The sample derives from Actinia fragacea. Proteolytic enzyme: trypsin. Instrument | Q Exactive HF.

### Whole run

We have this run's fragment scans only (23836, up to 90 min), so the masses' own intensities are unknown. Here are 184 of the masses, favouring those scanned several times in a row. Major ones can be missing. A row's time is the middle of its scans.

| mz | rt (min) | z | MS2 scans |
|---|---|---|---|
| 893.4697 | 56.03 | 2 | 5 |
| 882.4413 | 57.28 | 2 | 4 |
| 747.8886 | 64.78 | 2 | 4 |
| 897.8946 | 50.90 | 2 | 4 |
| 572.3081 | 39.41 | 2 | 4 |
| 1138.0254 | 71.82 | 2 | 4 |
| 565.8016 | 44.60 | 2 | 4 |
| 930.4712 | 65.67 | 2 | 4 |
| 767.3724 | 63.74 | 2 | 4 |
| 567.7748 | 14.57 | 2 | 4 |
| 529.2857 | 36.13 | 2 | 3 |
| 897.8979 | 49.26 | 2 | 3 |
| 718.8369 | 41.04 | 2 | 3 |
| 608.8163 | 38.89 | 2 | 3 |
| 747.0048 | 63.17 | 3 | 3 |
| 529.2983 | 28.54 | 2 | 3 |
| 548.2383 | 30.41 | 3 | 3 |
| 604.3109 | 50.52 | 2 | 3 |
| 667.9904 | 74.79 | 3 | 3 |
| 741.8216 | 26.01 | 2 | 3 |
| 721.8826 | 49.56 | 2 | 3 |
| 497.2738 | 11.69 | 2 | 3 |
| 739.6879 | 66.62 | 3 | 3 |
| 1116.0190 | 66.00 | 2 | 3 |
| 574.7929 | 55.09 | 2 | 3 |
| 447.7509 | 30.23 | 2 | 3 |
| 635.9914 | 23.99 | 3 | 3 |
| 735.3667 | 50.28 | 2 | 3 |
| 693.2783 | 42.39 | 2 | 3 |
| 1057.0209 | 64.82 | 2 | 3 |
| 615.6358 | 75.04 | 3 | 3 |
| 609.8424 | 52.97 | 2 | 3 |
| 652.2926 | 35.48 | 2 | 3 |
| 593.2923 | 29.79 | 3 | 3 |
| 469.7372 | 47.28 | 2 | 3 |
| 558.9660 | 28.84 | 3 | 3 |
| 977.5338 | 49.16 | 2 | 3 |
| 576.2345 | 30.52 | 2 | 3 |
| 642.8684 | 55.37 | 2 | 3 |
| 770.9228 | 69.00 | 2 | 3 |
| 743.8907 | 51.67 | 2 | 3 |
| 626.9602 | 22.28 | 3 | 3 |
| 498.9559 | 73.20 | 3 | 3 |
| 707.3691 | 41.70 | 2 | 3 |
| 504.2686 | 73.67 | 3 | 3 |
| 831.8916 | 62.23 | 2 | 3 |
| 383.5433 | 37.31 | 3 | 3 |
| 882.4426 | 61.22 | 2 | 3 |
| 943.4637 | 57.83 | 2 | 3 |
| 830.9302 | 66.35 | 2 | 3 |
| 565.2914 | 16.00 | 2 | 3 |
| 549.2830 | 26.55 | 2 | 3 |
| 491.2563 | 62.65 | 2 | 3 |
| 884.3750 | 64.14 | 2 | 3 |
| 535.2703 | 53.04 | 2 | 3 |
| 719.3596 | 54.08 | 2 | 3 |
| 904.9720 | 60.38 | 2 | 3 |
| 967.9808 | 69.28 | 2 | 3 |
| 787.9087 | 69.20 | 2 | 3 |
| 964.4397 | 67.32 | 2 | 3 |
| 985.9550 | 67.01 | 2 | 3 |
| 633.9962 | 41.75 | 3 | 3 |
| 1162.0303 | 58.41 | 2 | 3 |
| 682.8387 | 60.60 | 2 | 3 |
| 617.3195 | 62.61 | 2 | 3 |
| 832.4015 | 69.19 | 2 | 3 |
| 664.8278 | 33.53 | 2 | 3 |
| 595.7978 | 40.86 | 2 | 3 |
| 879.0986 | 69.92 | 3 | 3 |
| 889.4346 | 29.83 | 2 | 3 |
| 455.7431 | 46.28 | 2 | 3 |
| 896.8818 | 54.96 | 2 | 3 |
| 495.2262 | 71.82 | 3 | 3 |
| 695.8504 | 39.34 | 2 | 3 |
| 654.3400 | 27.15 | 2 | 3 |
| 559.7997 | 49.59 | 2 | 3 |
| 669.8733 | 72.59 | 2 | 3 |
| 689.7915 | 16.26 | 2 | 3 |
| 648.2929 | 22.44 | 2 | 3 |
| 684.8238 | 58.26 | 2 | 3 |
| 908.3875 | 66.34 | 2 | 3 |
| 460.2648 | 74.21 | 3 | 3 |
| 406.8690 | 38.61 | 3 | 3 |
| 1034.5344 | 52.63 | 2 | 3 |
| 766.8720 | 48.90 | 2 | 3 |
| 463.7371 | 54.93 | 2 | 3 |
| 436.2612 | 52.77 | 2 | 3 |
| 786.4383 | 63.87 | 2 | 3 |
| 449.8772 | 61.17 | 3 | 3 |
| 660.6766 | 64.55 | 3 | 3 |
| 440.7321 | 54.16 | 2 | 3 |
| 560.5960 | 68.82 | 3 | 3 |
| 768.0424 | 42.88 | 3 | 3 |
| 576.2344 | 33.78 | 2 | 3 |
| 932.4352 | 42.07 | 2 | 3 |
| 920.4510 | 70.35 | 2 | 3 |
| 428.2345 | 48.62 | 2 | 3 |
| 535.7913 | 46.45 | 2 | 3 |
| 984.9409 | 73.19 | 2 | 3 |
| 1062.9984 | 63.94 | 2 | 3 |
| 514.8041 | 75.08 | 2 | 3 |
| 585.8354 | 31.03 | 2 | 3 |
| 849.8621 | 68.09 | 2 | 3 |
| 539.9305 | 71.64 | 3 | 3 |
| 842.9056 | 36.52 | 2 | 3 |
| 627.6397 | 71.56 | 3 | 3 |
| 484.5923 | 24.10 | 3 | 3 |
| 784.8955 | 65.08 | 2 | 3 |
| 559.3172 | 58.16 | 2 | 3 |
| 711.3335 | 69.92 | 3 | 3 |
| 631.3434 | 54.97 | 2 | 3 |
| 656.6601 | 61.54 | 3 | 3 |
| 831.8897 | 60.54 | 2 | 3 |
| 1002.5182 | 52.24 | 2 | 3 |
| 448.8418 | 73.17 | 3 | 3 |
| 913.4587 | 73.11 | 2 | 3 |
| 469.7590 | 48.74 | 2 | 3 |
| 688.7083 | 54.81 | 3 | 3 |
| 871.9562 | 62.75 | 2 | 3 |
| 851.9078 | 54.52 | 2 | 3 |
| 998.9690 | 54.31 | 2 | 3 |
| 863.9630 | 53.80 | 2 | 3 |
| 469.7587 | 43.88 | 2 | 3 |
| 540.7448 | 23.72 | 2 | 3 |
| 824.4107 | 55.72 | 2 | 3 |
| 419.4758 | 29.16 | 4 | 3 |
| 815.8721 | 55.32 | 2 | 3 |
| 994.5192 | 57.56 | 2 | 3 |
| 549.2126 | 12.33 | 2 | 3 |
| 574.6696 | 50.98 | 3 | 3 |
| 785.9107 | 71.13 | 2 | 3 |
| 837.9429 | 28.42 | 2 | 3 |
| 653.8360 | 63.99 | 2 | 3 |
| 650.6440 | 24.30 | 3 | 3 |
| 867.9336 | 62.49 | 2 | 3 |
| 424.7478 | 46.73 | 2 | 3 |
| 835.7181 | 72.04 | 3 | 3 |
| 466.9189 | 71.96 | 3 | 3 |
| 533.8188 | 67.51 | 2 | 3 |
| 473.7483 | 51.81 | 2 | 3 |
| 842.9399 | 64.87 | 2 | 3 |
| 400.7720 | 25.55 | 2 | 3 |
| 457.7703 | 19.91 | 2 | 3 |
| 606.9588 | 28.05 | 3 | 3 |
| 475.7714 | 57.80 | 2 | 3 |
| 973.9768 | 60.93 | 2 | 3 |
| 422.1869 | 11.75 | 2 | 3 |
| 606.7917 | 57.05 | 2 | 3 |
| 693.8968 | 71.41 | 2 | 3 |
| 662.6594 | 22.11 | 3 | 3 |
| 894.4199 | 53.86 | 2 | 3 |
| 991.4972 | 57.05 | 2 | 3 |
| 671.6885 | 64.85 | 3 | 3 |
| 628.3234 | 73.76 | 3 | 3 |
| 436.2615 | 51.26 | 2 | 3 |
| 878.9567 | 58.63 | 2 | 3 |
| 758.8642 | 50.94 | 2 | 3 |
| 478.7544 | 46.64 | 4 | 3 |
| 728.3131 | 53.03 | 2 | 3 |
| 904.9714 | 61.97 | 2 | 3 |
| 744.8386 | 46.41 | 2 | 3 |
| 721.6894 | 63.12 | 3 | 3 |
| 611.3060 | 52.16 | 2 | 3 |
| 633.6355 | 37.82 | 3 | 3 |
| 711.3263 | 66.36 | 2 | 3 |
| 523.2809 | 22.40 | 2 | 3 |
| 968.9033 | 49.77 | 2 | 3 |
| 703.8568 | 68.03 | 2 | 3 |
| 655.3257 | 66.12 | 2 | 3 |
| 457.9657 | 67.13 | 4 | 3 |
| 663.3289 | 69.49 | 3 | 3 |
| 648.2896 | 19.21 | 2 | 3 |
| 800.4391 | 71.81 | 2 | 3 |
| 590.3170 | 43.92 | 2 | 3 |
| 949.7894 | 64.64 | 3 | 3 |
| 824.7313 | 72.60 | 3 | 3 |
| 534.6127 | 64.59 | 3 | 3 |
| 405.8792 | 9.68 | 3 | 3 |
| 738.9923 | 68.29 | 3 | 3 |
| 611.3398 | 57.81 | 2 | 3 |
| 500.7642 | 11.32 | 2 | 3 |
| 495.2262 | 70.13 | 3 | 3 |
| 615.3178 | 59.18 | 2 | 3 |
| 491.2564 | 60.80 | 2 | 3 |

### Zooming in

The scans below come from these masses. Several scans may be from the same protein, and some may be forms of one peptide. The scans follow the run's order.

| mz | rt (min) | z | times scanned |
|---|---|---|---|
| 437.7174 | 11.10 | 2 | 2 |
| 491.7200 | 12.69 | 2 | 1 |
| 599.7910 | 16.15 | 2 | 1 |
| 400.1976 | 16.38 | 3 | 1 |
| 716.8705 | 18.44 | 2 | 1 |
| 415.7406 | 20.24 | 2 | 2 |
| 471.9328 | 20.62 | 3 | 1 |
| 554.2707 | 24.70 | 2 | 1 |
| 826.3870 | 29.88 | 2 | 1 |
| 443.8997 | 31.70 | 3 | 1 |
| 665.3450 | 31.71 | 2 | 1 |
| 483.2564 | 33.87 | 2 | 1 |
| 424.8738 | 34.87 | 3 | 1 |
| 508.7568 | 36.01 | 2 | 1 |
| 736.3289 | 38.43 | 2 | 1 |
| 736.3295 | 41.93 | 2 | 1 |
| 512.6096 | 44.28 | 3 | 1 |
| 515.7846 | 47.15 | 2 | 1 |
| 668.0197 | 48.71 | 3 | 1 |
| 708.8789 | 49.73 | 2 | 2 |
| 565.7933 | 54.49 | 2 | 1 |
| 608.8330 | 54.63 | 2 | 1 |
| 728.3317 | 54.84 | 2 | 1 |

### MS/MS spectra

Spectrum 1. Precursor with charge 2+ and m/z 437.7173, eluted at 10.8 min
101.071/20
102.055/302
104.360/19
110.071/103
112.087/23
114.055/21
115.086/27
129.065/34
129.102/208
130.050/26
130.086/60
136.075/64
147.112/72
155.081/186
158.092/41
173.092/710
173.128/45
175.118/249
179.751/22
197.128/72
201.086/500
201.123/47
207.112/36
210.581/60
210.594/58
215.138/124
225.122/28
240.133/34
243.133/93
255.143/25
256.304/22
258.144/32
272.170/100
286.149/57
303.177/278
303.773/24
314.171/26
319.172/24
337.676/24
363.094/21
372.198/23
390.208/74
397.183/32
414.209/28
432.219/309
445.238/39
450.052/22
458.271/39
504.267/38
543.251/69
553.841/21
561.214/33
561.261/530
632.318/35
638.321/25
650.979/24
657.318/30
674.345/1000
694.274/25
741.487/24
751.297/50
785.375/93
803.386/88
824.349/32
Best hit: AELEEQR (prob. 99%)
Source protein: Guanylate-binding protein 2-like (LOC116308679, A0A6P8JF70, Actinia tenebrosa)
Fragment annotation: 101.071 [imm(Q)] | 102.055 [imm(E)] | 112.087 [imm(R-NH3)] | 158.092 [y_1-NH3] | 173.092 [a_2] | 175.118 [y_1] | 201.086 [b_2] | 215.138 [internal EL-CO] | 225.122 [internal EL-H2O] | 243.133 [internal EL] | 286.149 [y_2-NH3] | 303.177 [y_2] | 314.171 [b_3] | 337.676 [y_5²⁺] | 414.209 [y_3-H2O] | 432.219 [y_3] | 543.251 [y_4-H2O] | 561.261 [y_4] | 657.318 [y_5-NH3] | 674.345 [y_5] | 785.375 [y_6-H2O] | 803.386 [y_6]

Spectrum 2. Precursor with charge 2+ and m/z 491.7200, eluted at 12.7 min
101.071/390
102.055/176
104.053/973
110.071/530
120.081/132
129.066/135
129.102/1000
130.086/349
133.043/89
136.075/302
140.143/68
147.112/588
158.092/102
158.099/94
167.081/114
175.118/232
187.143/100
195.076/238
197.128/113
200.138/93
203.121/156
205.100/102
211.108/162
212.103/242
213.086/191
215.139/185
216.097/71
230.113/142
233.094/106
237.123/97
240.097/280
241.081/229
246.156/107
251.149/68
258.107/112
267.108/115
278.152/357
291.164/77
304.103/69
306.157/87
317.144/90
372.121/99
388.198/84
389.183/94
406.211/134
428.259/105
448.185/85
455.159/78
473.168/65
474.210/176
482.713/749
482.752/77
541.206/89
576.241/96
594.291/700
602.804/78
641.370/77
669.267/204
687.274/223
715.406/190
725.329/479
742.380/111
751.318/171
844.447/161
Best hit: QEMTSQMK (prob. 99%)
Source protein: Guanylate-binding protein 2-like (LOC116308679, A0A6P8JF70, Actinia tenebrosa)
Fragment annotation: 101.071 [a_1] | 102.055 [imm(E)] | 104.053 [imm(M)] | 129.102 [y_1-H2O] | 130.086 [y_1-NH3] | 147.112 [y_1] | 205.100 [internal MT-CO] | 216.097 [internal SQ] | 230.113 [a_2] | 233.094 [internal MT] | 240.097 [b_2-H2O] | 241.081 [b_2-NH3] | 258.107 [b_2] | 278.152 [y_2] | 317.144 [internal TSQ] | 372.121 [b_3-NH3] | 388.198 [y_3-H2O] | 389.183 [y_3-NH3] | 406.211 [y_3] | 448.185 [internal MTSQ] | 473.168 [b_4-NH3] | 482.713 [precursor-H2O²⁺] | 594.291 [y_5] | 687.274 [b_6-H2O] | 725.329 [y_6]

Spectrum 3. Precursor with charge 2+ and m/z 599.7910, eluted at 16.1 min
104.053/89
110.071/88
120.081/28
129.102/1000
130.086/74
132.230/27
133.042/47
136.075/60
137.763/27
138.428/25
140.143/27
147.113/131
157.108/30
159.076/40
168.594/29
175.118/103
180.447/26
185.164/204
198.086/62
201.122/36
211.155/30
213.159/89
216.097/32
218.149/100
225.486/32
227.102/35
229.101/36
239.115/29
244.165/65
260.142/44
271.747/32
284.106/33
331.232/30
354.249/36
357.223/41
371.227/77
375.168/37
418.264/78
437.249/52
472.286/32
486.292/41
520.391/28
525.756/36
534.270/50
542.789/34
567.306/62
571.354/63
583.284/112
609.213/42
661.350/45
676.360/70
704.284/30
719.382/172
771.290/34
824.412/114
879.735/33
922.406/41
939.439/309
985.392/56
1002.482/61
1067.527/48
Best hit: MKDYNESLAK (prob. 99%)
Source protein: Guanylate-binding protein 2-like (LOC116308679, A0A6P8JF70, Actinia tenebrosa)
Fragment annotation: 104.053 [imm(M)] | 129.102 [y_1-H2O] | 130.086 [y_1-NH3] | 136.075 [imm(Y)] | 147.113 [y_1] | 201.122 [y_2-NH3] | 218.149 [y_2] | 260.142 [b_2] | 331.232 [y_3] | 375.168 [b_3] | 418.264 [y_4] | 525.756 [y_9-NH3²⁺] | 534.270 [y_9²⁺] | 661.350 [y_6] | 824.412 [y_7] | 922.406 [y_8-NH3] | 939.439 [y_8] | 1067.527 [y_9]

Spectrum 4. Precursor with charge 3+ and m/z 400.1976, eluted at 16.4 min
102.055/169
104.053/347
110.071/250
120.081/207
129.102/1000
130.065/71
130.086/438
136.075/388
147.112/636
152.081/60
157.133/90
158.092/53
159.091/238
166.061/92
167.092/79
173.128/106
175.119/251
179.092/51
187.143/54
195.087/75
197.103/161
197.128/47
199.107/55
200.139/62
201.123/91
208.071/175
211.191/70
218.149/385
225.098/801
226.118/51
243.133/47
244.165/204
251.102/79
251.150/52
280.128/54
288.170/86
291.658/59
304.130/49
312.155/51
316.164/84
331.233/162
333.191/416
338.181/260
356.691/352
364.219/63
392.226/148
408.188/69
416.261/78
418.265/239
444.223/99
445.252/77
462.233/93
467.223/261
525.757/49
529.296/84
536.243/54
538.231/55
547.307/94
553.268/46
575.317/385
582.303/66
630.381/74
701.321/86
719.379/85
The same neutral mass as scan 3, at another charge and at about the same time. Shared peaks include that scan's y_1, y_2, y_3 and y_4.
Best hit: MKDYNESLAK (prob. 99%)
Source protein: Guanylate-binding protein 2-like (LOC116308679, A0A6P8JF70, Actinia tenebrosa)
Fragment annotation: 102.055 [imm(E)] | 104.053 [imm(M)] | 129.102 [y_1-H2O] | 130.086 [y_1-NH3] | 136.075 [imm(Y)] | 147.112 [y_1] | 200.139 [y_2-H2O] | 201.123 [y_2-NH3] | 218.149 [y_2] | 331.233 [y_3] | 418.265 [y_4] | 525.757 [y_9-NH3²⁺] | 529.296 [y_5-H2O] | 538.231 [b_4] | 547.307 [y_5]

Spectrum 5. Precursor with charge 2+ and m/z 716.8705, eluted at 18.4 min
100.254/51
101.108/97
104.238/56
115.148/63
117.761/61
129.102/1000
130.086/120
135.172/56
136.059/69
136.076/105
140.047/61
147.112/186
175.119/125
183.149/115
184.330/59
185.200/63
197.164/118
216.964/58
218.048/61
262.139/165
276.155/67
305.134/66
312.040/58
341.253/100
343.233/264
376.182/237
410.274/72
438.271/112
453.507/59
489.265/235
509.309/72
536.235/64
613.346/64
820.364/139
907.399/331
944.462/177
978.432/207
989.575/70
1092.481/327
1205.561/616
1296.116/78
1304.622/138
Best hit: KVLNASSEDLNDK (prob. 99%)
Source protein: Guanylate-binding protein 2-like (LOC116308679, A0A6P8JF70, Actinia tenebrosa)
Fragment annotation: 101.108 [a_1] | 129.102 [y_1-H2O] | 130.086 [y_1-NH3] | 147.112 [y_1] | 262.139 [y_2] | 341.253 [b_3] | 376.182 [y_3] | 438.271 [b_4-NH3] | 489.265 [y_4] | 509.309 [b_5-NH3] | 820.364 [y_7] | 907.399 [y_8] | 944.462 [b_9] | 978.432 [y_9] | 1092.481 [y_10] | 1205.561 [y_11] | 1304.622 [y_12]

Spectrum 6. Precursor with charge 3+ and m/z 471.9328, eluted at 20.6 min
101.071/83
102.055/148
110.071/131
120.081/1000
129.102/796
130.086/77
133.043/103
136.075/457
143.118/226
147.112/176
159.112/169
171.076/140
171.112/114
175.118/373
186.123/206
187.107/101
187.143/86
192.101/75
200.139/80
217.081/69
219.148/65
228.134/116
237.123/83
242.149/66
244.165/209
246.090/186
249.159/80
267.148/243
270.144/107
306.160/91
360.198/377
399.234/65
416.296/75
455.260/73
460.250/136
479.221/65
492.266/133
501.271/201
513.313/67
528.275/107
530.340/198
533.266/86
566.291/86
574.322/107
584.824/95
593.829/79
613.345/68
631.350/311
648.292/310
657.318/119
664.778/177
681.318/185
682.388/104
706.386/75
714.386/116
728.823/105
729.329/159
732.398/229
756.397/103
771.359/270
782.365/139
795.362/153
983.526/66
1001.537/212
Best hit: GGIGKP(ox)GVTGTLGQR (prob. 70%)
Source protein: Collagen alpha chain-like (LOC116301179, A0A6P8IHH8, Actinia tenebrosa), if the peptide is right
Fragment annotation: 101.071 [imm(Q)] | 175.118 [y_1] | 200.139 [a_3] | 228.134 [b_3] | 270.144 [internal P(ox)GV] | 360.198 [y_3] | 492.266 [y_10-H2O²⁺] | 501.271 [y_10²⁺] | 566.291 [b_7-NH3] | 584.824 [y_12-H2O²⁺] | 593.829 [y_12²⁺] | 613.345 [y_6-H2O] | 631.350 [y_6] | 682.388 [b_8] | 714.386 [y_7-H2O] | 732.398 [y_7] | 983.526 [y_10-H2O] | 1001.537 [y_10]

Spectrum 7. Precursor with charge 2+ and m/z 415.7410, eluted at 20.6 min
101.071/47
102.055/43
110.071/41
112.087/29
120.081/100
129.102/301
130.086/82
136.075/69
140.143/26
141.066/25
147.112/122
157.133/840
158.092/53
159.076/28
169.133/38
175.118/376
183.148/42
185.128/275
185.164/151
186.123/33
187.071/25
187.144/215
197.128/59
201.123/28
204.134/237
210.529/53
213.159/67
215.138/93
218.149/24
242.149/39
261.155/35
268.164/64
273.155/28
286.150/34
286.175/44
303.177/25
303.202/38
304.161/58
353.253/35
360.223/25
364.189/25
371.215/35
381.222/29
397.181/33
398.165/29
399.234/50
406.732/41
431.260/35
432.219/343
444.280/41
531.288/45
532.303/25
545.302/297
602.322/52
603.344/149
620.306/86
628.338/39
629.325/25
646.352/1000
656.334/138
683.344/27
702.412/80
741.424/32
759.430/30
Best hit: ALTIQER (prob. 99%)
Source protein: Uncharacterized protein LOC116307200 (LOC116307200, A0A6P8J5M3, Actinia tenebrosa)
Fragment annotation: 101.071 [imm(Q)] | 102.055 [imm(E)] | 112.087 [imm(R-NH3)] | 157.133 [a_2] | 158.092 [y_1-NH3] | 175.118 [y_1] | 185.128 [b_2] | 187.144 [internal LT-CO] | 197.128 [internal LT-H2O] | 215.138 [internal LT] | 242.149 [internal IQ] | 268.164 [b_3-H2O] | 273.155 [y_4²⁺] | 286.150 [y_2-H2O] | 286.175 [b_3] | 304.161 [y_2] | 371.215 [y_6-H2O²⁺] | 406.732 [precursor-H2O²⁺] | 432.219 [y_3] | 545.302 [y_4] | 628.338 [y_5-H2O] | 629.325 [y_5-NH3] | 646.352 [y_5] | 741.424 [y_6-H2O] | 759.430 [y_6]

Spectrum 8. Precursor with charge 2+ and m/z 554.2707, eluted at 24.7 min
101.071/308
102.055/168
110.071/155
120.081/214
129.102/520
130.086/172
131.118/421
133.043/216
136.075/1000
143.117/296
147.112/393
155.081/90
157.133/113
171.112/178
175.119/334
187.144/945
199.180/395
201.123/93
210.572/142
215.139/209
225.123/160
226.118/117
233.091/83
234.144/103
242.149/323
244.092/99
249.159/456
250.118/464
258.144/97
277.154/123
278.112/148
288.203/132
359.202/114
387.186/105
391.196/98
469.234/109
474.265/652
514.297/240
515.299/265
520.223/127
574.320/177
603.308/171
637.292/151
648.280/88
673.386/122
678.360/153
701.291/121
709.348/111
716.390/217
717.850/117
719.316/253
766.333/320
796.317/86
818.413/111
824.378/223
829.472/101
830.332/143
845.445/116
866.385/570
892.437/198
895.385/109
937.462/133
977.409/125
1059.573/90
Best hit: LQFAQDEEK (prob. 99%)
Source protein: Coiled-coil domain-containing protein 22 homolog (LOC116292606, A0A6P8HHD1, Actinia tenebrosa)
Fragment annotation: 101.071 [imm(Q)] | 102.055 [imm(E)] | 120.081 [imm(F)] | 129.102 [y_1-H2O] | 130.086 [y_1-NH3] | 147.112 [y_1] | 225.123 [b_2-NH3] | 242.149 [b_2] | 258.144 [y_2-H2O] | 387.186 [y_3-H2O] | 520.223 [y_4] | 648.280 [y_5] | 719.316 [y_6] | 866.385 [y_7] | 977.409 [y_8-NH3]

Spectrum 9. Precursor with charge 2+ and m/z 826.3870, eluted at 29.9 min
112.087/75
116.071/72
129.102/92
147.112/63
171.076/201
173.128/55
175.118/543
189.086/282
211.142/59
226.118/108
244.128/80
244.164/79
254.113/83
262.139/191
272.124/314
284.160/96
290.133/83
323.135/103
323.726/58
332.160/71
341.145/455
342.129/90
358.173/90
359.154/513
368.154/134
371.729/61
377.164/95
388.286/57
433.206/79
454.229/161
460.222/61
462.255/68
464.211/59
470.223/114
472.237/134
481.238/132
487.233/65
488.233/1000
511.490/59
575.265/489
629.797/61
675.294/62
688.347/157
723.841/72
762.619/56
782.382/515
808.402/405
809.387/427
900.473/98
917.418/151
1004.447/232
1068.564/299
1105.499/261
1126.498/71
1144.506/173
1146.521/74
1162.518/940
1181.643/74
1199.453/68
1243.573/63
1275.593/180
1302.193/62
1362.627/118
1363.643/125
Best hit: STTSIGTSNDLSPEDK (prob. 99%)
Source protein: Uncharacterized protein LOC116307200 (LOC116307200, A0A6P8J5M3, Actinia tenebrosa)
Fragment annotation: 129.102 [y_1-H2O] | 147.112 [y_1] | 171.076 [b_2-H2O] | 189.086 [b_2] | 244.128 [y_2-H2O] | 262.139 [y_2] | 272.124 [b_3-H2O] | 290.133 [b_3] | 342.129 [internal PED] | 359.154 [b_4-H2O] | 377.164 [b_4] | 470.223 [y_4-H2O] | 472.237 [b_5-H2O] | 488.233 [y_4] | 575.265 [y_5] | 629.797 [y_12-NH3²⁺] | 688.347 [y_6] | 917.418 [y_8] | 1004.447 [y_9] | 1105.499 [y_10] | 1144.506 [y_11-H2O] | 1146.521 [b_12-H2O] | 1162.518 [y_11] | 1243.573 [b_13-H2O] | 1275.593 [y_12] | 1362.627 [y_13]

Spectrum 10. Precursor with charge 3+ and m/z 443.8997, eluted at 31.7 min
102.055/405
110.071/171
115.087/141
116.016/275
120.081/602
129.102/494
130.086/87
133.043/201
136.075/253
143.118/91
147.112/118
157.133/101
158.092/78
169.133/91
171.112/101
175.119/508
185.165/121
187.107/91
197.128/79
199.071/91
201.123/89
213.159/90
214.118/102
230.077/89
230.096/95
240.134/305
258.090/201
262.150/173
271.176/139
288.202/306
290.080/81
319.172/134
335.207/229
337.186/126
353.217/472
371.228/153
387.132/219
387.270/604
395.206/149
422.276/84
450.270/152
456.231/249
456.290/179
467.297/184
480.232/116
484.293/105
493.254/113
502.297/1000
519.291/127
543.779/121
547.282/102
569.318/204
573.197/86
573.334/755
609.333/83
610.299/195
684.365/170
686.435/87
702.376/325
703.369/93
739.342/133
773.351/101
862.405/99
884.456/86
Best hit: EKIPC(cam)EADVIR (prob. 99%)
Source protein: Guanylate-binding protein 2-like (LOC116308679, A0A6P8JF70, Actinia tenebrosa)
Fragment annotation: 102.055 [a_1] | 133.043 [imm(C(cam))] | 158.092 [y_1-NH3] | 175.119 [y_1] | 185.165 [internal VI-CO] | 213.159 [internal VI] | 230.096 [internal PC(cam)-CO] | 240.134 [b_2-H2O] | 258.090 [internal PC(cam)] | 271.176 [y_2-NH3] | 288.202 [y_2] | 290.080 [internal C(cam)E] | 353.217 [b_3-H2O] | 371.228 [b_3] | 387.132 [internal PC(cam)E] | 387.270 [y_3] | 450.270 [b_4-H2O] | 480.232 [y_8²⁺] | 502.297 [y_4] | 573.197 [internal PC(cam)EAD] | 573.334 [y_5] | 610.299 [b_5-H2O] | 684.365 [y_6-H2O] | 702.376 [y_6] | 739.342 [b_6-H2O] | 862.405 [y_7]

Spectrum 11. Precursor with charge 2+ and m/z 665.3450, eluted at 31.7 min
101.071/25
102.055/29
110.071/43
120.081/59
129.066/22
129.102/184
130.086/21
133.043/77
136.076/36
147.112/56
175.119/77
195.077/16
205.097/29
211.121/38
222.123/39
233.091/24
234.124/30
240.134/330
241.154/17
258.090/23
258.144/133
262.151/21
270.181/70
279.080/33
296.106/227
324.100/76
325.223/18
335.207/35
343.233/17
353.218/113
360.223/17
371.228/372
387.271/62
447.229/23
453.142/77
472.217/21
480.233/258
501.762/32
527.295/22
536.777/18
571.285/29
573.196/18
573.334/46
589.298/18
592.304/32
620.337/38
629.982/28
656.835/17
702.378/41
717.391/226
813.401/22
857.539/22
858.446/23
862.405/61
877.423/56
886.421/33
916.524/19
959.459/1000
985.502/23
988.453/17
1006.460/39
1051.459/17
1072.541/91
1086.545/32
The same neutral mass as scan 10, at another charge and at about the same time. Recurring here: scan 10's b_3, y_1, y_3, y_5, y_6, y_7 and y_8²⁺.
Best hit: EKIPC(cam)EADVIR (prob. 99%)
Source protein: Guanylate-binding protein 2-like (LOC116308679, A0A6P8JF70, Actinia tenebrosa)
Fragment annotation: 102.055 [a_1] | 133.043 [imm(C(cam))] | 175.119 [y_1] | 240.134 [b_2-H2O] | 258.090 [internal PC(cam)] | 258.144 [b_2] | 343.233 [a_3] | 353.218 [b_3-H2O] | 371.228 [b_3] | 387.271 [y_3] | 472.217 [b_8²⁺] | 480.233 [y_8²⁺] | 536.777 [y_9²⁺] | 573.196 [internal PC(cam)EAD] | 573.334 [y_5] | 592.304 [y_10-NH3²⁺] | 656.835 [precursor-NH3²⁺] | 702.378 [y_6] | 862.405 [y_7] | 959.459 [y_8] | 1072.541 [y_9]

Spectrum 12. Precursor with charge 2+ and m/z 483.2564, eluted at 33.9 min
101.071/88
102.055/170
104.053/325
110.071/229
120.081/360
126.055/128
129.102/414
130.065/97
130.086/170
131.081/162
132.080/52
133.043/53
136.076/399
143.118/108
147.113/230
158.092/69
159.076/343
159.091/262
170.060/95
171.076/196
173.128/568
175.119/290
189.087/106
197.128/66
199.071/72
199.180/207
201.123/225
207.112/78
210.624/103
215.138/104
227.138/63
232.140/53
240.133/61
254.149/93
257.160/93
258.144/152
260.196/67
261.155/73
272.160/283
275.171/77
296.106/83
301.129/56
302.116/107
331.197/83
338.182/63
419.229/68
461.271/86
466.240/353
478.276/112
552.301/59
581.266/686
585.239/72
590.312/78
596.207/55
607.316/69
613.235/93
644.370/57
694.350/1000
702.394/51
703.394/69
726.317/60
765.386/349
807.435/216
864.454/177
Best hit: TGLIDQYR (prob. 99%)
Source protein: Coiled-coil domain-containing protein 22 homolog (LOC116292606, A0A6P8HHD1, Actinia tenebrosa)
Fragment annotation: 101.071 [imm(Q)] | 131.081 [a_2] | 136.076 [imm(Y)] | 158.092 [y_1-NH3] | 159.076 [b_2] | 175.119 [y_1] | 254.149 [b_3-H2O] | 272.160 [b_3] | 338.182 [y_2] | 466.240 [y_3] | 581.266 [y_4] | 694.350 [y_5] | 807.435 [y_6] | 864.454 [y_7]

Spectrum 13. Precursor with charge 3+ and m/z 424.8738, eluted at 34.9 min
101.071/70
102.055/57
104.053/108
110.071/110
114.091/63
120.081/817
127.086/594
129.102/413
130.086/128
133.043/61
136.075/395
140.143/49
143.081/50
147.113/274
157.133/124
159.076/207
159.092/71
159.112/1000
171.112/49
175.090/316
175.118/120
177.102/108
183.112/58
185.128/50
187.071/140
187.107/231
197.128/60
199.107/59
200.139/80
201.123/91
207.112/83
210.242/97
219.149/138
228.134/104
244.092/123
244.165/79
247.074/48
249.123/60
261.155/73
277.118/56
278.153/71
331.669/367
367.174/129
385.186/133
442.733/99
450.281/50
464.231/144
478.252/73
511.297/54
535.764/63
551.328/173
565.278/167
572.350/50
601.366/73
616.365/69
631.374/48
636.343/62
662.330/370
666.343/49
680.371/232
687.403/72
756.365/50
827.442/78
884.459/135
Best hit: AMDAGFETFRK (prob. 99%)
Source protein: Guanylate-binding protein 2-like (LOC116308679, A0A6P8JF70, Actinia tenebrosa)
Fragment annotation: 102.055 [imm(E)] | 104.053 [imm(M)] | 120.081 [imm(F)] | 129.102 [y_1-H2O] | 130.086 [y_1-NH3] | 147.113 [y_1] | 175.090 [a_2] | 244.092 [internal DAG] | 442.733 [y_7²⁺] | 450.281 [y_3] | 478.252 [y_8²⁺] | 535.764 [y_9²⁺] | 551.328 [y_4] | 680.371 [y_5] | 827.442 [y_6] | 884.459 [y_7]

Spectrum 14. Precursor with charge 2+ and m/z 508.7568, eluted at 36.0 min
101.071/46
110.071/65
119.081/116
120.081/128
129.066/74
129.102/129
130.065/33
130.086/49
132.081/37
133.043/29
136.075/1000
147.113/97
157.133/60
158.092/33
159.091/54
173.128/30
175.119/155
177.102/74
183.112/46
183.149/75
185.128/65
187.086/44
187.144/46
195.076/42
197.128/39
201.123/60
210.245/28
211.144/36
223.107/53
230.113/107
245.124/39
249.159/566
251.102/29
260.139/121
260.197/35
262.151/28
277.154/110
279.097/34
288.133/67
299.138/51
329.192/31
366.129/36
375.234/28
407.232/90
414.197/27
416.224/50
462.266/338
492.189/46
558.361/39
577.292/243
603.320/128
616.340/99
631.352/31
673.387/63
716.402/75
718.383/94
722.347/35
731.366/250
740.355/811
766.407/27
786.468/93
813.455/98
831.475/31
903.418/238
Best hit: LYYDSLSR (prob. 99%)
Source protein: Rab GDP dissociation inhibitor (LOC116298195, A0A6P8IC16, Actinia tenebrosa)
Fragment annotation: 136.075 [imm(Y)] | 158.092 [y_1-NH3] | 173.128 [internal SL-CO] | 175.119 [y_1] | 183.112 [internal SL-H2O] | 201.123 [internal SL] | 245.124 [y_2-NH3] | 249.159 [a_2] | 251.102 [internal YD-CO] | 262.151 [y_2] | 277.154 [b_2] | 279.097 [internal YD] | 366.129 [internal YDS] | 375.234 [y_3] | 462.266 [y_4] | 577.292 [y_5] | 722.347 [y_6-H2O] | 740.355 [y_6] | 903.418 [y_7]

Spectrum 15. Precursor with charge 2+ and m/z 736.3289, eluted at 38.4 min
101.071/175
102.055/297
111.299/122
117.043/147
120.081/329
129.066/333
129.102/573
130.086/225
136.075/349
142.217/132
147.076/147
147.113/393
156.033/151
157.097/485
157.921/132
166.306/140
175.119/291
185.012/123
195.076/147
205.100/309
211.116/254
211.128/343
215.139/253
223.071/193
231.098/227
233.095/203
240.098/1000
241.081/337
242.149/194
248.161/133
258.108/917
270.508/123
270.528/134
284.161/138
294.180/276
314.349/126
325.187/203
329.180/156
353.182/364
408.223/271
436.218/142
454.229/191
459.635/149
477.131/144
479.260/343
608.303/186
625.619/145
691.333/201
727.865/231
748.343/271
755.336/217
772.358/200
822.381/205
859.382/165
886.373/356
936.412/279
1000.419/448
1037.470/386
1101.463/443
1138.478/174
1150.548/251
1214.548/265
Best hit: EQLTNMM(ox)EANFK (prob. 98%)
Source protein: Guanylate-binding protein 2-like (LOC116308679, A0A6P8JF70, Actinia tenebrosa)
Fragment annotation: 101.071 [imm(Q)] | 102.055 [a_1] | 120.081 [imm(F)] | 129.102 [y_1-H2O] | 130.086 [y_1-NH3] | 147.113 [y_1] | 215.139 [internal LT] | 240.098 [b_2-H2O] | 241.081 [b_2-NH3] | 242.149 [internal QL] | 258.108 [b_2] | 294.180 [y_2] | 329.180 [internal LTN] | 353.182 [b_3-H2O] | 408.223 [y_3] | 454.229 [b_4-H2O] | 479.260 [y_4] | 608.303 [y_5] | 755.336 [y_6] | 822.381 [y_7-CH4SO] | 886.373 [y_7] | 1000.419 [y_8] | 1037.470 [y_9-CH4SO] | 1101.463 [y_9] | 1150.548 [y_10-CH4SO] | 1214.548 [y_10]

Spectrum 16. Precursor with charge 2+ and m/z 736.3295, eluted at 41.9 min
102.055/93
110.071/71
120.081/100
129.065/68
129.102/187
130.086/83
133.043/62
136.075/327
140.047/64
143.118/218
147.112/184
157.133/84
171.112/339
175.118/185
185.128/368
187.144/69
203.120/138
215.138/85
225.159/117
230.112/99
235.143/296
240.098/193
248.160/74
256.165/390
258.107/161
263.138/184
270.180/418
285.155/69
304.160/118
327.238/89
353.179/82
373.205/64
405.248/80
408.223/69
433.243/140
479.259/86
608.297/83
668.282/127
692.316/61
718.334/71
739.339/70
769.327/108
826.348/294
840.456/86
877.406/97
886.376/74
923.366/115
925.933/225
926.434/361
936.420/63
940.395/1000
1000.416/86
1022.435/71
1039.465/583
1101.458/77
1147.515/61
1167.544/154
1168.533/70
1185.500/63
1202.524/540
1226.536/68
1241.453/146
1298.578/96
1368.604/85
Same precursor as scan 15, but 4 min later. A modification may sit on another residue here, which would move the fragments between the two sites. The peaks in common include that scan's b_2, y_1, y_3, y_4, y_5, y_7, y_8 and y_9.
Best hit: EQLTNM(ox)MEANFK (prob. 85%)
Source protein: Guanylate-binding protein 2-like (LOC116308679, A0A6P8JF70, Actinia tenebrosa)
Fragment annotation: 102.055 [a_1] | 120.081 [imm(F)] | 129.102 [y_1-H2O] | 130.086 [y_1-NH3] | 147.112 [y_1] | 230.112 [a_2] | 240.098 [b_2-H2O] | 258.107 [b_2] | 353.179 [b_3-H2O] | 408.223 [y_3] | 479.259 [y_4] | 608.297 [y_5] | 739.339 [y_6] | 886.376 [y_7] | 936.420 [y_8-CH4SO] | 1000.416 [y_8] | 1101.458 [y_9]
Another precursor seems to contribute: GLVYVNGTC(cam)MTTR, 2+, precursor 736.35. Ions: 171.112 [b_2] | 175.118 [y_1] | 270.180 [b_3] | 433.243 [b_4] | 668.282 [y_5] | 769.327 [y_6] | 826.348 [y_7] | 940.395 [y_8] | 1039.465 [y_9] | 1202.524 [y_10]

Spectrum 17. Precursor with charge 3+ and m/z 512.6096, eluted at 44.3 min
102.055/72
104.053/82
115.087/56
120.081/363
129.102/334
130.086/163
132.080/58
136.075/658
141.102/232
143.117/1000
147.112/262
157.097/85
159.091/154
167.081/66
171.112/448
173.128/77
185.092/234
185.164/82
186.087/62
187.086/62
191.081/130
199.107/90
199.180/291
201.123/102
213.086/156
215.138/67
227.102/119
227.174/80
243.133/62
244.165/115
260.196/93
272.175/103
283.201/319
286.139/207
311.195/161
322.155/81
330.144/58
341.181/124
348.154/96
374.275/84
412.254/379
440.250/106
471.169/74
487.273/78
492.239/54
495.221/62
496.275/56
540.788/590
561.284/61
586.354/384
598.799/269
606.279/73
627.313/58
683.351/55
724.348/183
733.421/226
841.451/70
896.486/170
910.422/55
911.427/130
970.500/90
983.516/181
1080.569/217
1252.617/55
Best hit: AVIGDPSYFPDKVK (prob. 99%)
Source protein: Rab GDP dissociation inhibitor (LOC116298195, A0A6P8IC16, Actinia tenebrosa)
Fragment annotation: 120.081 [imm(F)] | 129.102 [y_1-H2O] | 130.086 [y_1-NH3] | 136.075 [imm(Y)] | 143.117 [a_2] | 147.112 [y_1] | 157.097 [internal PS-CO] | 167.081 [internal PS-H2O] | 171.112 [b_2] | 185.092 [internal PS] | 213.086 [internal DP] | 286.139 [internal IGD] | 330.144 [internal PSY-H2O] | 341.181 [internal PDK] | 348.154 [internal PSY] | 374.275 [y_3] | 440.250 [internal PDKV] | 495.221 [internal PSYF] | 540.788 [y_9²⁺] | 586.354 [y_5] | 683.351 [y_12²⁺] | 733.421 [y_6] | 896.486 [y_7] | 983.516 [y_8] | 1080.569 [y_9] | 1252.617 [y_11]

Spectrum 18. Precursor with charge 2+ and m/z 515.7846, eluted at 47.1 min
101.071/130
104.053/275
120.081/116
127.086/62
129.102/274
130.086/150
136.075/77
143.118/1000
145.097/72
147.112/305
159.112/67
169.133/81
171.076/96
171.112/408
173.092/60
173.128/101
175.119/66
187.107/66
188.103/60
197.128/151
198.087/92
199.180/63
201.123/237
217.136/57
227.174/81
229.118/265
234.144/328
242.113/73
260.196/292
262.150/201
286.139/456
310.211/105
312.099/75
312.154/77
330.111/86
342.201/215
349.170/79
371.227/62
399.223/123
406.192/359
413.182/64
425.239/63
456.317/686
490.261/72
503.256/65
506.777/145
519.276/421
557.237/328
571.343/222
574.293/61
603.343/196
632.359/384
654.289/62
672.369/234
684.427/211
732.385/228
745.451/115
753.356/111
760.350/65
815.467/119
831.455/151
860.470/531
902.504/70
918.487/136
Best hit: QSMLDPVLK (prob. 99%)
Source protein: Guanylate-binding protein 2-like (LOC116308679, A0A6P8JF70, Actinia tenebrosa)
Fragment annotation: 101.071 [a_1] | 104.053 [imm(M)] | 129.102 [y_1-H2O] | 130.086 [y_1-NH3] | 147.112 [y_1] | 188.103 [a_2] | 198.087 [b_2-H2O] | 260.196 [y_2] | 310.211 [internal PVL] | 312.154 [internal DPV] | 330.111 [b_3-NH3] | 425.239 [internal LDPV] | 456.317 [y_4] | 506.777 [precursor-H2O²⁺] | 557.237 [b_5-H2O] | 571.343 [y_5] | 654.289 [b_6-H2O] | 684.427 [y_6] | 753.356 [b_7-H2O] | 815.467 [y_7] | 902.504 [y_8]

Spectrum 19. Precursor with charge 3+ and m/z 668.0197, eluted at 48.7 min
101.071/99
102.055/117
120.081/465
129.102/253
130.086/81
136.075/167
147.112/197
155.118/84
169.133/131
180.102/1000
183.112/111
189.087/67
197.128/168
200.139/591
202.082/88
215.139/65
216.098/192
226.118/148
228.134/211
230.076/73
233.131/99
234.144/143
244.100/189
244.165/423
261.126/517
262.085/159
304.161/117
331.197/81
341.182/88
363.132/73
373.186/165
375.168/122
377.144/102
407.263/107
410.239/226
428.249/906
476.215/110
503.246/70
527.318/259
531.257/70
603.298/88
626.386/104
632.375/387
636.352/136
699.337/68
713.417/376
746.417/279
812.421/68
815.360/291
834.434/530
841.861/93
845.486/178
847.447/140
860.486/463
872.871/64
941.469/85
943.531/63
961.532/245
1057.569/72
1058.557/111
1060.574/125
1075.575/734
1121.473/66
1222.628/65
Best hit: NLNDKNLESQVNPQFLK as its M+1 isotope (prob. 99%)
Source protein: Guanylate-binding protein 2-like (LOC116308679, A0A6P8JF70, Actinia tenebrosa)
Fragment annotation: 101.071 [imm(Q)] | 102.055 [imm(E)] | 120.081 [imm(F)] | 129.102 [y_1-H2O] | 130.086 [y_1-NH3] | 147.112 [y_1] | 200.139 [a_2] | 228.134 [b_2] | 373.186 [internal PQF] | 407.263 [y_3] | 632.375 [y_5] | 699.337 [b_6] | 746.417 [y_6] | 812.421 [b_7] | 845.486 [y_7] | 941.469 [b_8] | 1060.574 [y_9]

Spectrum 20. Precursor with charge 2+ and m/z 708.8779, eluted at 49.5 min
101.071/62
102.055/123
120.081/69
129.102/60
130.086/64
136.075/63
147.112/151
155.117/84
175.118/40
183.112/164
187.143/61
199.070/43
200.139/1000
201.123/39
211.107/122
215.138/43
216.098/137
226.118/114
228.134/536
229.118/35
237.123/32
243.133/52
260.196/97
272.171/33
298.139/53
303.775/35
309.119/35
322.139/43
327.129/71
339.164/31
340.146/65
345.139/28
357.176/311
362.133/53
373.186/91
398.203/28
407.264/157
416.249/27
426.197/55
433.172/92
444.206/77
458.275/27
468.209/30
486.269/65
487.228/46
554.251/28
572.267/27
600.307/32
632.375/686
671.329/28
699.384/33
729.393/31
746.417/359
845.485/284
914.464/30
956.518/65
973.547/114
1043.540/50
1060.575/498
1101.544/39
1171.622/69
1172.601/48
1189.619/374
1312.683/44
Best hit: NLESQVNPQFLK (prob. 99%)
Source protein: Guanylate-binding protein 2-like (LOC116308679, A0A6P8JF70, Actinia tenebrosa)
Fragment annotation: 101.071 [imm(Q)] | 102.055 [imm(E)] | 120.081 [imm(F)] | 129.102 [y_1-H2O] | 130.086 [y_1-NH3] | 147.112 [y_1] | 200.139 [a_2] | 211.107 [b_2-NH3] | 215.138 [internal LE-CO] | 216.098 [internal SQ] | 226.118 [internal PQ] | 228.134 [b_2] | 243.133 [internal LE] | 260.196 [y_2] | 327.129 [internal ESQ-H2O] | 339.164 [b_3-H2O] | 340.146 [b_3-NH3] | 345.139 [internal ESQ] | 357.176 [b_3] | 373.186 [internal PQF] | 407.264 [y_3] | 426.197 [b_4-H2O] | 444.206 [b_4] | 486.269 [internal PQFL] | 487.228 [internal NPQF] | 554.251 [b_5-H2O] | 572.267 [b_5] | 632.375 [y_5] | 671.329 [b_6] | 729.393 [y_6-NH3] | 746.417 [y_6] | 845.485 [y_7] | 956.518 [y_8-NH3] | 973.547 [y_8] | 1043.540 [y_9-NH3] | 1060.575 [y_9] | 1172.601 [y_10-NH3] | 1189.619 [y_10]

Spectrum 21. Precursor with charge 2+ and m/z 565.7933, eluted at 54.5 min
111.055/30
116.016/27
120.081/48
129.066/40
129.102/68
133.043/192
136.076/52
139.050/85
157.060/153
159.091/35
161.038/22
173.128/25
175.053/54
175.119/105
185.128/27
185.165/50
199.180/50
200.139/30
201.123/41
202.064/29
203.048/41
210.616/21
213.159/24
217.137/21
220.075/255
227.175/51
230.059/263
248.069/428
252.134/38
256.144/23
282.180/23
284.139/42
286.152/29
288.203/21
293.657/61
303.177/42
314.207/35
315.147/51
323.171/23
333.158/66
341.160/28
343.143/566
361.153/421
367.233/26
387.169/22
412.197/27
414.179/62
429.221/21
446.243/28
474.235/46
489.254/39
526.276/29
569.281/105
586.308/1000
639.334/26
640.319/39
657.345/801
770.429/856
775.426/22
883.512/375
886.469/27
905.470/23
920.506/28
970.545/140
Best hit: C(cam)SILAPWGAR (prob. 99%)
Source protein: Cytochrome P450 20A1-like (LOC116307122, A0A6P8J5B6, Actinia tenebrosa)
Fragment annotation: 129.066 [internal GA] | 133.043 [a_1] | 159.091 [imm(W)] | 173.128 [internal SI-CO] | 175.119 [y_1] | 185.128 [internal LA] | 199.180 [internal IL-CO] | 201.123 [internal SI] | 220.075 [a_2] | 227.175 [internal IL] | 230.059 [b_2-H2O] | 248.069 [b_2] | 256.144 [internal PW-CO] | 282.180 [internal LAP] | 284.139 [internal PW] | 286.152 [y_3-NH3] | 293.657 [y_5²⁺] | 303.177 [y_3] | 314.207 [internal SIL] | 333.158 [a_3] | 341.160 [internal PWG] | 343.143 [b_3-H2O] | 361.153 [b_3] | 412.197 [internal APWG] | 446.243 [a_4] | 474.235 [b_4] | 489.254 [y_4] | 569.281 [y_5-NH3] | 586.308 [y_5] | 640.319 [y_6-NH3] | 657.345 [y_6] | 770.429 [y_7] | 883.512 [y_8] | 970.545 [y_9]

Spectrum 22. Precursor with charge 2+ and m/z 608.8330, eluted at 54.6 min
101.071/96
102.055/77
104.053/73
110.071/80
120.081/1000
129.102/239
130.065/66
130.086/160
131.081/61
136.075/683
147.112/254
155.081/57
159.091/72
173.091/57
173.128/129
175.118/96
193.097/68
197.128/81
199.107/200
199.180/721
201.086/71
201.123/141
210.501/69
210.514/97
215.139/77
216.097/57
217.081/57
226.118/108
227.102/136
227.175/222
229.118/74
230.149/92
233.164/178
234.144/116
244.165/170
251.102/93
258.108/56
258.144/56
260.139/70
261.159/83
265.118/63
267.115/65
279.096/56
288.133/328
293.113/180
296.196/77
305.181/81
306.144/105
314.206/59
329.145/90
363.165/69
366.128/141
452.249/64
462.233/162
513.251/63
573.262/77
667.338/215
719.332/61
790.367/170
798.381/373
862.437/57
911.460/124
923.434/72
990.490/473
Best hit: LISLAEQWEK (prob. 99%)
Source protein: Coiled-coil domain-containing protein 22 homolog (LOC116292606, A0A6P8HHD1, Actinia tenebrosa)
Fragment annotation: 101.071 [imm(Q)] | 102.055 [imm(E)] | 129.102 [y_1-H2O] | 130.086 [y_1-NH3] | 147.112 [y_1] | 159.091 [imm(W)] | 199.180 [a_2] | 227.175 [b_2] | 258.144 [y_2-H2O] | 296.196 [b_3-H2O] | 314.206 [b_3] | 329.145 [internal AEQ] | 462.233 [y_3] | 573.262 [y_4-NH3] | 719.332 [y_5] | 790.367 [y_6] | 990.490 [y_8]
Another precursor seems to contribute: GTFLMSQFASK, 2+, precursor 608.81. Ions: 234.144 [y_2] | 305.181 [y_3] | 306.144 [b_3] | 452.249 [y_4] | 667.338 [y_6] | 798.381 [y_7] | 911.460 [y_8]

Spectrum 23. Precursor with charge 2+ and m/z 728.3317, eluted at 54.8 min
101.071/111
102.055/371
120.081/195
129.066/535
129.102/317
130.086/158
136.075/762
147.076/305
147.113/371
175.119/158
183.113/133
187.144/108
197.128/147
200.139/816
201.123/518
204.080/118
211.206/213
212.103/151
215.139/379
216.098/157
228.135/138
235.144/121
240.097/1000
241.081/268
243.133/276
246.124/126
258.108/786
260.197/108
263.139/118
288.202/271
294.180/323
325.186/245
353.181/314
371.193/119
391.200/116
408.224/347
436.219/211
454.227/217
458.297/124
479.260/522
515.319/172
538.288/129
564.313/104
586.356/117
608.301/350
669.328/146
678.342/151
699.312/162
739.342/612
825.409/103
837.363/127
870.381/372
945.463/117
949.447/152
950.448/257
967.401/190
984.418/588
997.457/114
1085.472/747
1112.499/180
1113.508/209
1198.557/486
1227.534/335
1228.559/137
Against scan 15, the neutral mass is about 15.99 Da lighter. Shared peaks include scan 15's b_2, y_1, y_2, y_3, y_4 and y_5. Shifted by that mass: that scan's y_6 to 739.342, y_7 to 870.381, y_8 to 984.418, y_9 to 1085.472, y_10 to 1198.557.
Best hit: EQLTNMMEANFK (prob. 99%)
Source protein: Guanylate-binding protein 2-like (LOC116308679, A0A6P8JF70, Actinia tenebrosa)
Fragment annotation: 101.071 [imm(Q)] | 102.055 [a_1] | 120.081 [imm(F)] | 129.102 [y_1-H2O] | 130.086 [y_1-NH3] | 147.113 [y_1] | 187.144 [internal LT-CO] | 197.128 [internal LT-H2O] | 215.139 [internal LT] | 216.098 [internal TN] | 240.097 [b_2-H2O] | 241.081 [b_2-NH3] | 258.108 [b_2] | 294.180 [y_2] | 353.181 [b_3-H2O] | 371.193 [b_3] | 391.200 [y_3-NH3] | 408.224 [y_3] | 454.227 [b_4-H2O] | 479.260 [y_4] | 608.301 [y_5] | 699.312 [b_6-H2O] | 739.342 [y_6] | 870.381 [y_7] | 967.401 [y_8-NH3] | 984.418 [y_8] | 1085.472 [y_9] | 1198.557 [y_10]

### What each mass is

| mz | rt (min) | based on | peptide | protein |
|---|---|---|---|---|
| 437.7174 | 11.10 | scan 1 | AELEEQR | Guanylate-binding protein 2-like (A0A6P8JF70) |
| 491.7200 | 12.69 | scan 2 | QEMTSQMK | Guanylate-binding protein 2-like (A0A6P8JF70) |
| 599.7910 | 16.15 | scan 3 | MKDYNESLAK | Guanylate-binding protein 2-like (A0A6P8JF70) |
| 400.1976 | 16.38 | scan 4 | MKDYNESLAK | Guanylate-binding protein 2-like (A0A6P8JF70) |
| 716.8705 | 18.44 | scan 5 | KVLNASSEDLNDK | Guanylate-binding protein 2-like (A0A6P8JF70) |
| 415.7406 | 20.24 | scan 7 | ALTIQER | Uncharacterized protein LOC116307200 (A0A6P8J5M3) |
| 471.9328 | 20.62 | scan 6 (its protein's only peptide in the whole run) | GGIGKP(ox)GVTGTLGQR (uncertain) | Collagen alpha chain-like (A0A6P8IHH8), if the peptide is right (rests on one peptide) |
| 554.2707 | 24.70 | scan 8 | LQFAQDEEK | Coiled-coil domain-containing protein 22 homolog (A0A6P8HHD1) |
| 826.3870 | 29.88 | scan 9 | STTSIGTSNDLSPEDK | Uncharacterized protein LOC116307200 (A0A6P8J5M3) |
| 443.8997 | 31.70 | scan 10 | EKIPC(cam)EADVIR | Guanylate-binding protein 2-like (A0A6P8JF70) |
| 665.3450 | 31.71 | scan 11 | EKIPC(cam)EADVIR | Guanylate-binding protein 2-like (A0A6P8JF70) |
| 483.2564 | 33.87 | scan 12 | TGLIDQYR | Coiled-coil domain-containing protein 22 homolog (A0A6P8HHD1) |
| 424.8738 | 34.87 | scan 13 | AMDAGFETFRK | Guanylate-binding protein 2-like (A0A6P8JF70) |
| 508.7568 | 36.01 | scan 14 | LYYDSLSR | Rab GDP dissociation inhibitor (A0A6P8IC16) |
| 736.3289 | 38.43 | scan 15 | EQLTNMM(ox)EANFK | Guanylate-binding protein 2-like (A0A6P8JF70) |
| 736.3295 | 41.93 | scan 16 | EQLTNM(ox)MEANFK | Guanylate-binding protein 2-like (A0A6P8JF70) |
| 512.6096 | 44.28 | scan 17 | AVIGDPSYFPDKVK | Rab GDP dissociation inhibitor (A0A6P8IC16) |
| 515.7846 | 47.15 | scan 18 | QSMLDPVLK | Guanylate-binding protein 2-like (A0A6P8JF70) |
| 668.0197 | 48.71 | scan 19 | NLNDKNLESQVNPQFLK as its M+1 isotope | Guanylate-binding protein 2-like (A0A6P8JF70) |
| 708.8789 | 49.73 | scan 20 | NLESQVNPQFLK | Guanylate-binding protein 2-like (A0A6P8JF70) |
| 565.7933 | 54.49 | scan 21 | C(cam)SILAPWGAR | Cytochrome P450 20A1-like (A0A6P8J5B6) |
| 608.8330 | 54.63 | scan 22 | LISLAEQWEK | Coiled-coil domain-containing protein 22 homolog (A0A6P8HHD1) |
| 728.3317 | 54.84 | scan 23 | EQLTNMMEANFK | Guanylate-binding protein 2-like (A0A6P8JF70) |

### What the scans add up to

- Scans 1, 2, 3, 4, 5, 10, 11, 13, 15, 16, 18, 19, 20 and 23: 10 peptides of Guanylate-binding protein 2-like (LOC116308679, A0A6P8JF70, Actinia tenebrosa). These scans cover residues 221-233, 265-281, 356-374, 380-390, 439-447, 509-518, 524-530 and 578-589 of its 648 residues.
- Scans 7 and 9: 2 peptides of Uncharacterized protein LOC116307200 (LOC116307200, A0A6P8J5M3, Actinia tenebrosa). These scans cover residues 241-256 and 858-864 of its 1128 residues.
- Scans 8, 12 and 22: 3 peptides of Coiled-coil domain-containing protein 22 homolog (LOC116292606, A0A6P8HHD1, Actinia tenebrosa). These scans cover residues 309-317, 426-435 and 438-445 of its 641 residues.
- Scans 14 and 17: 2 peptides of Rab GDP dissociation inhibitor (LOC116298195, A0A6P8IC16, Actinia tenebrosa). These scans cover residues 211-218 and 278-291 of its 441 residues.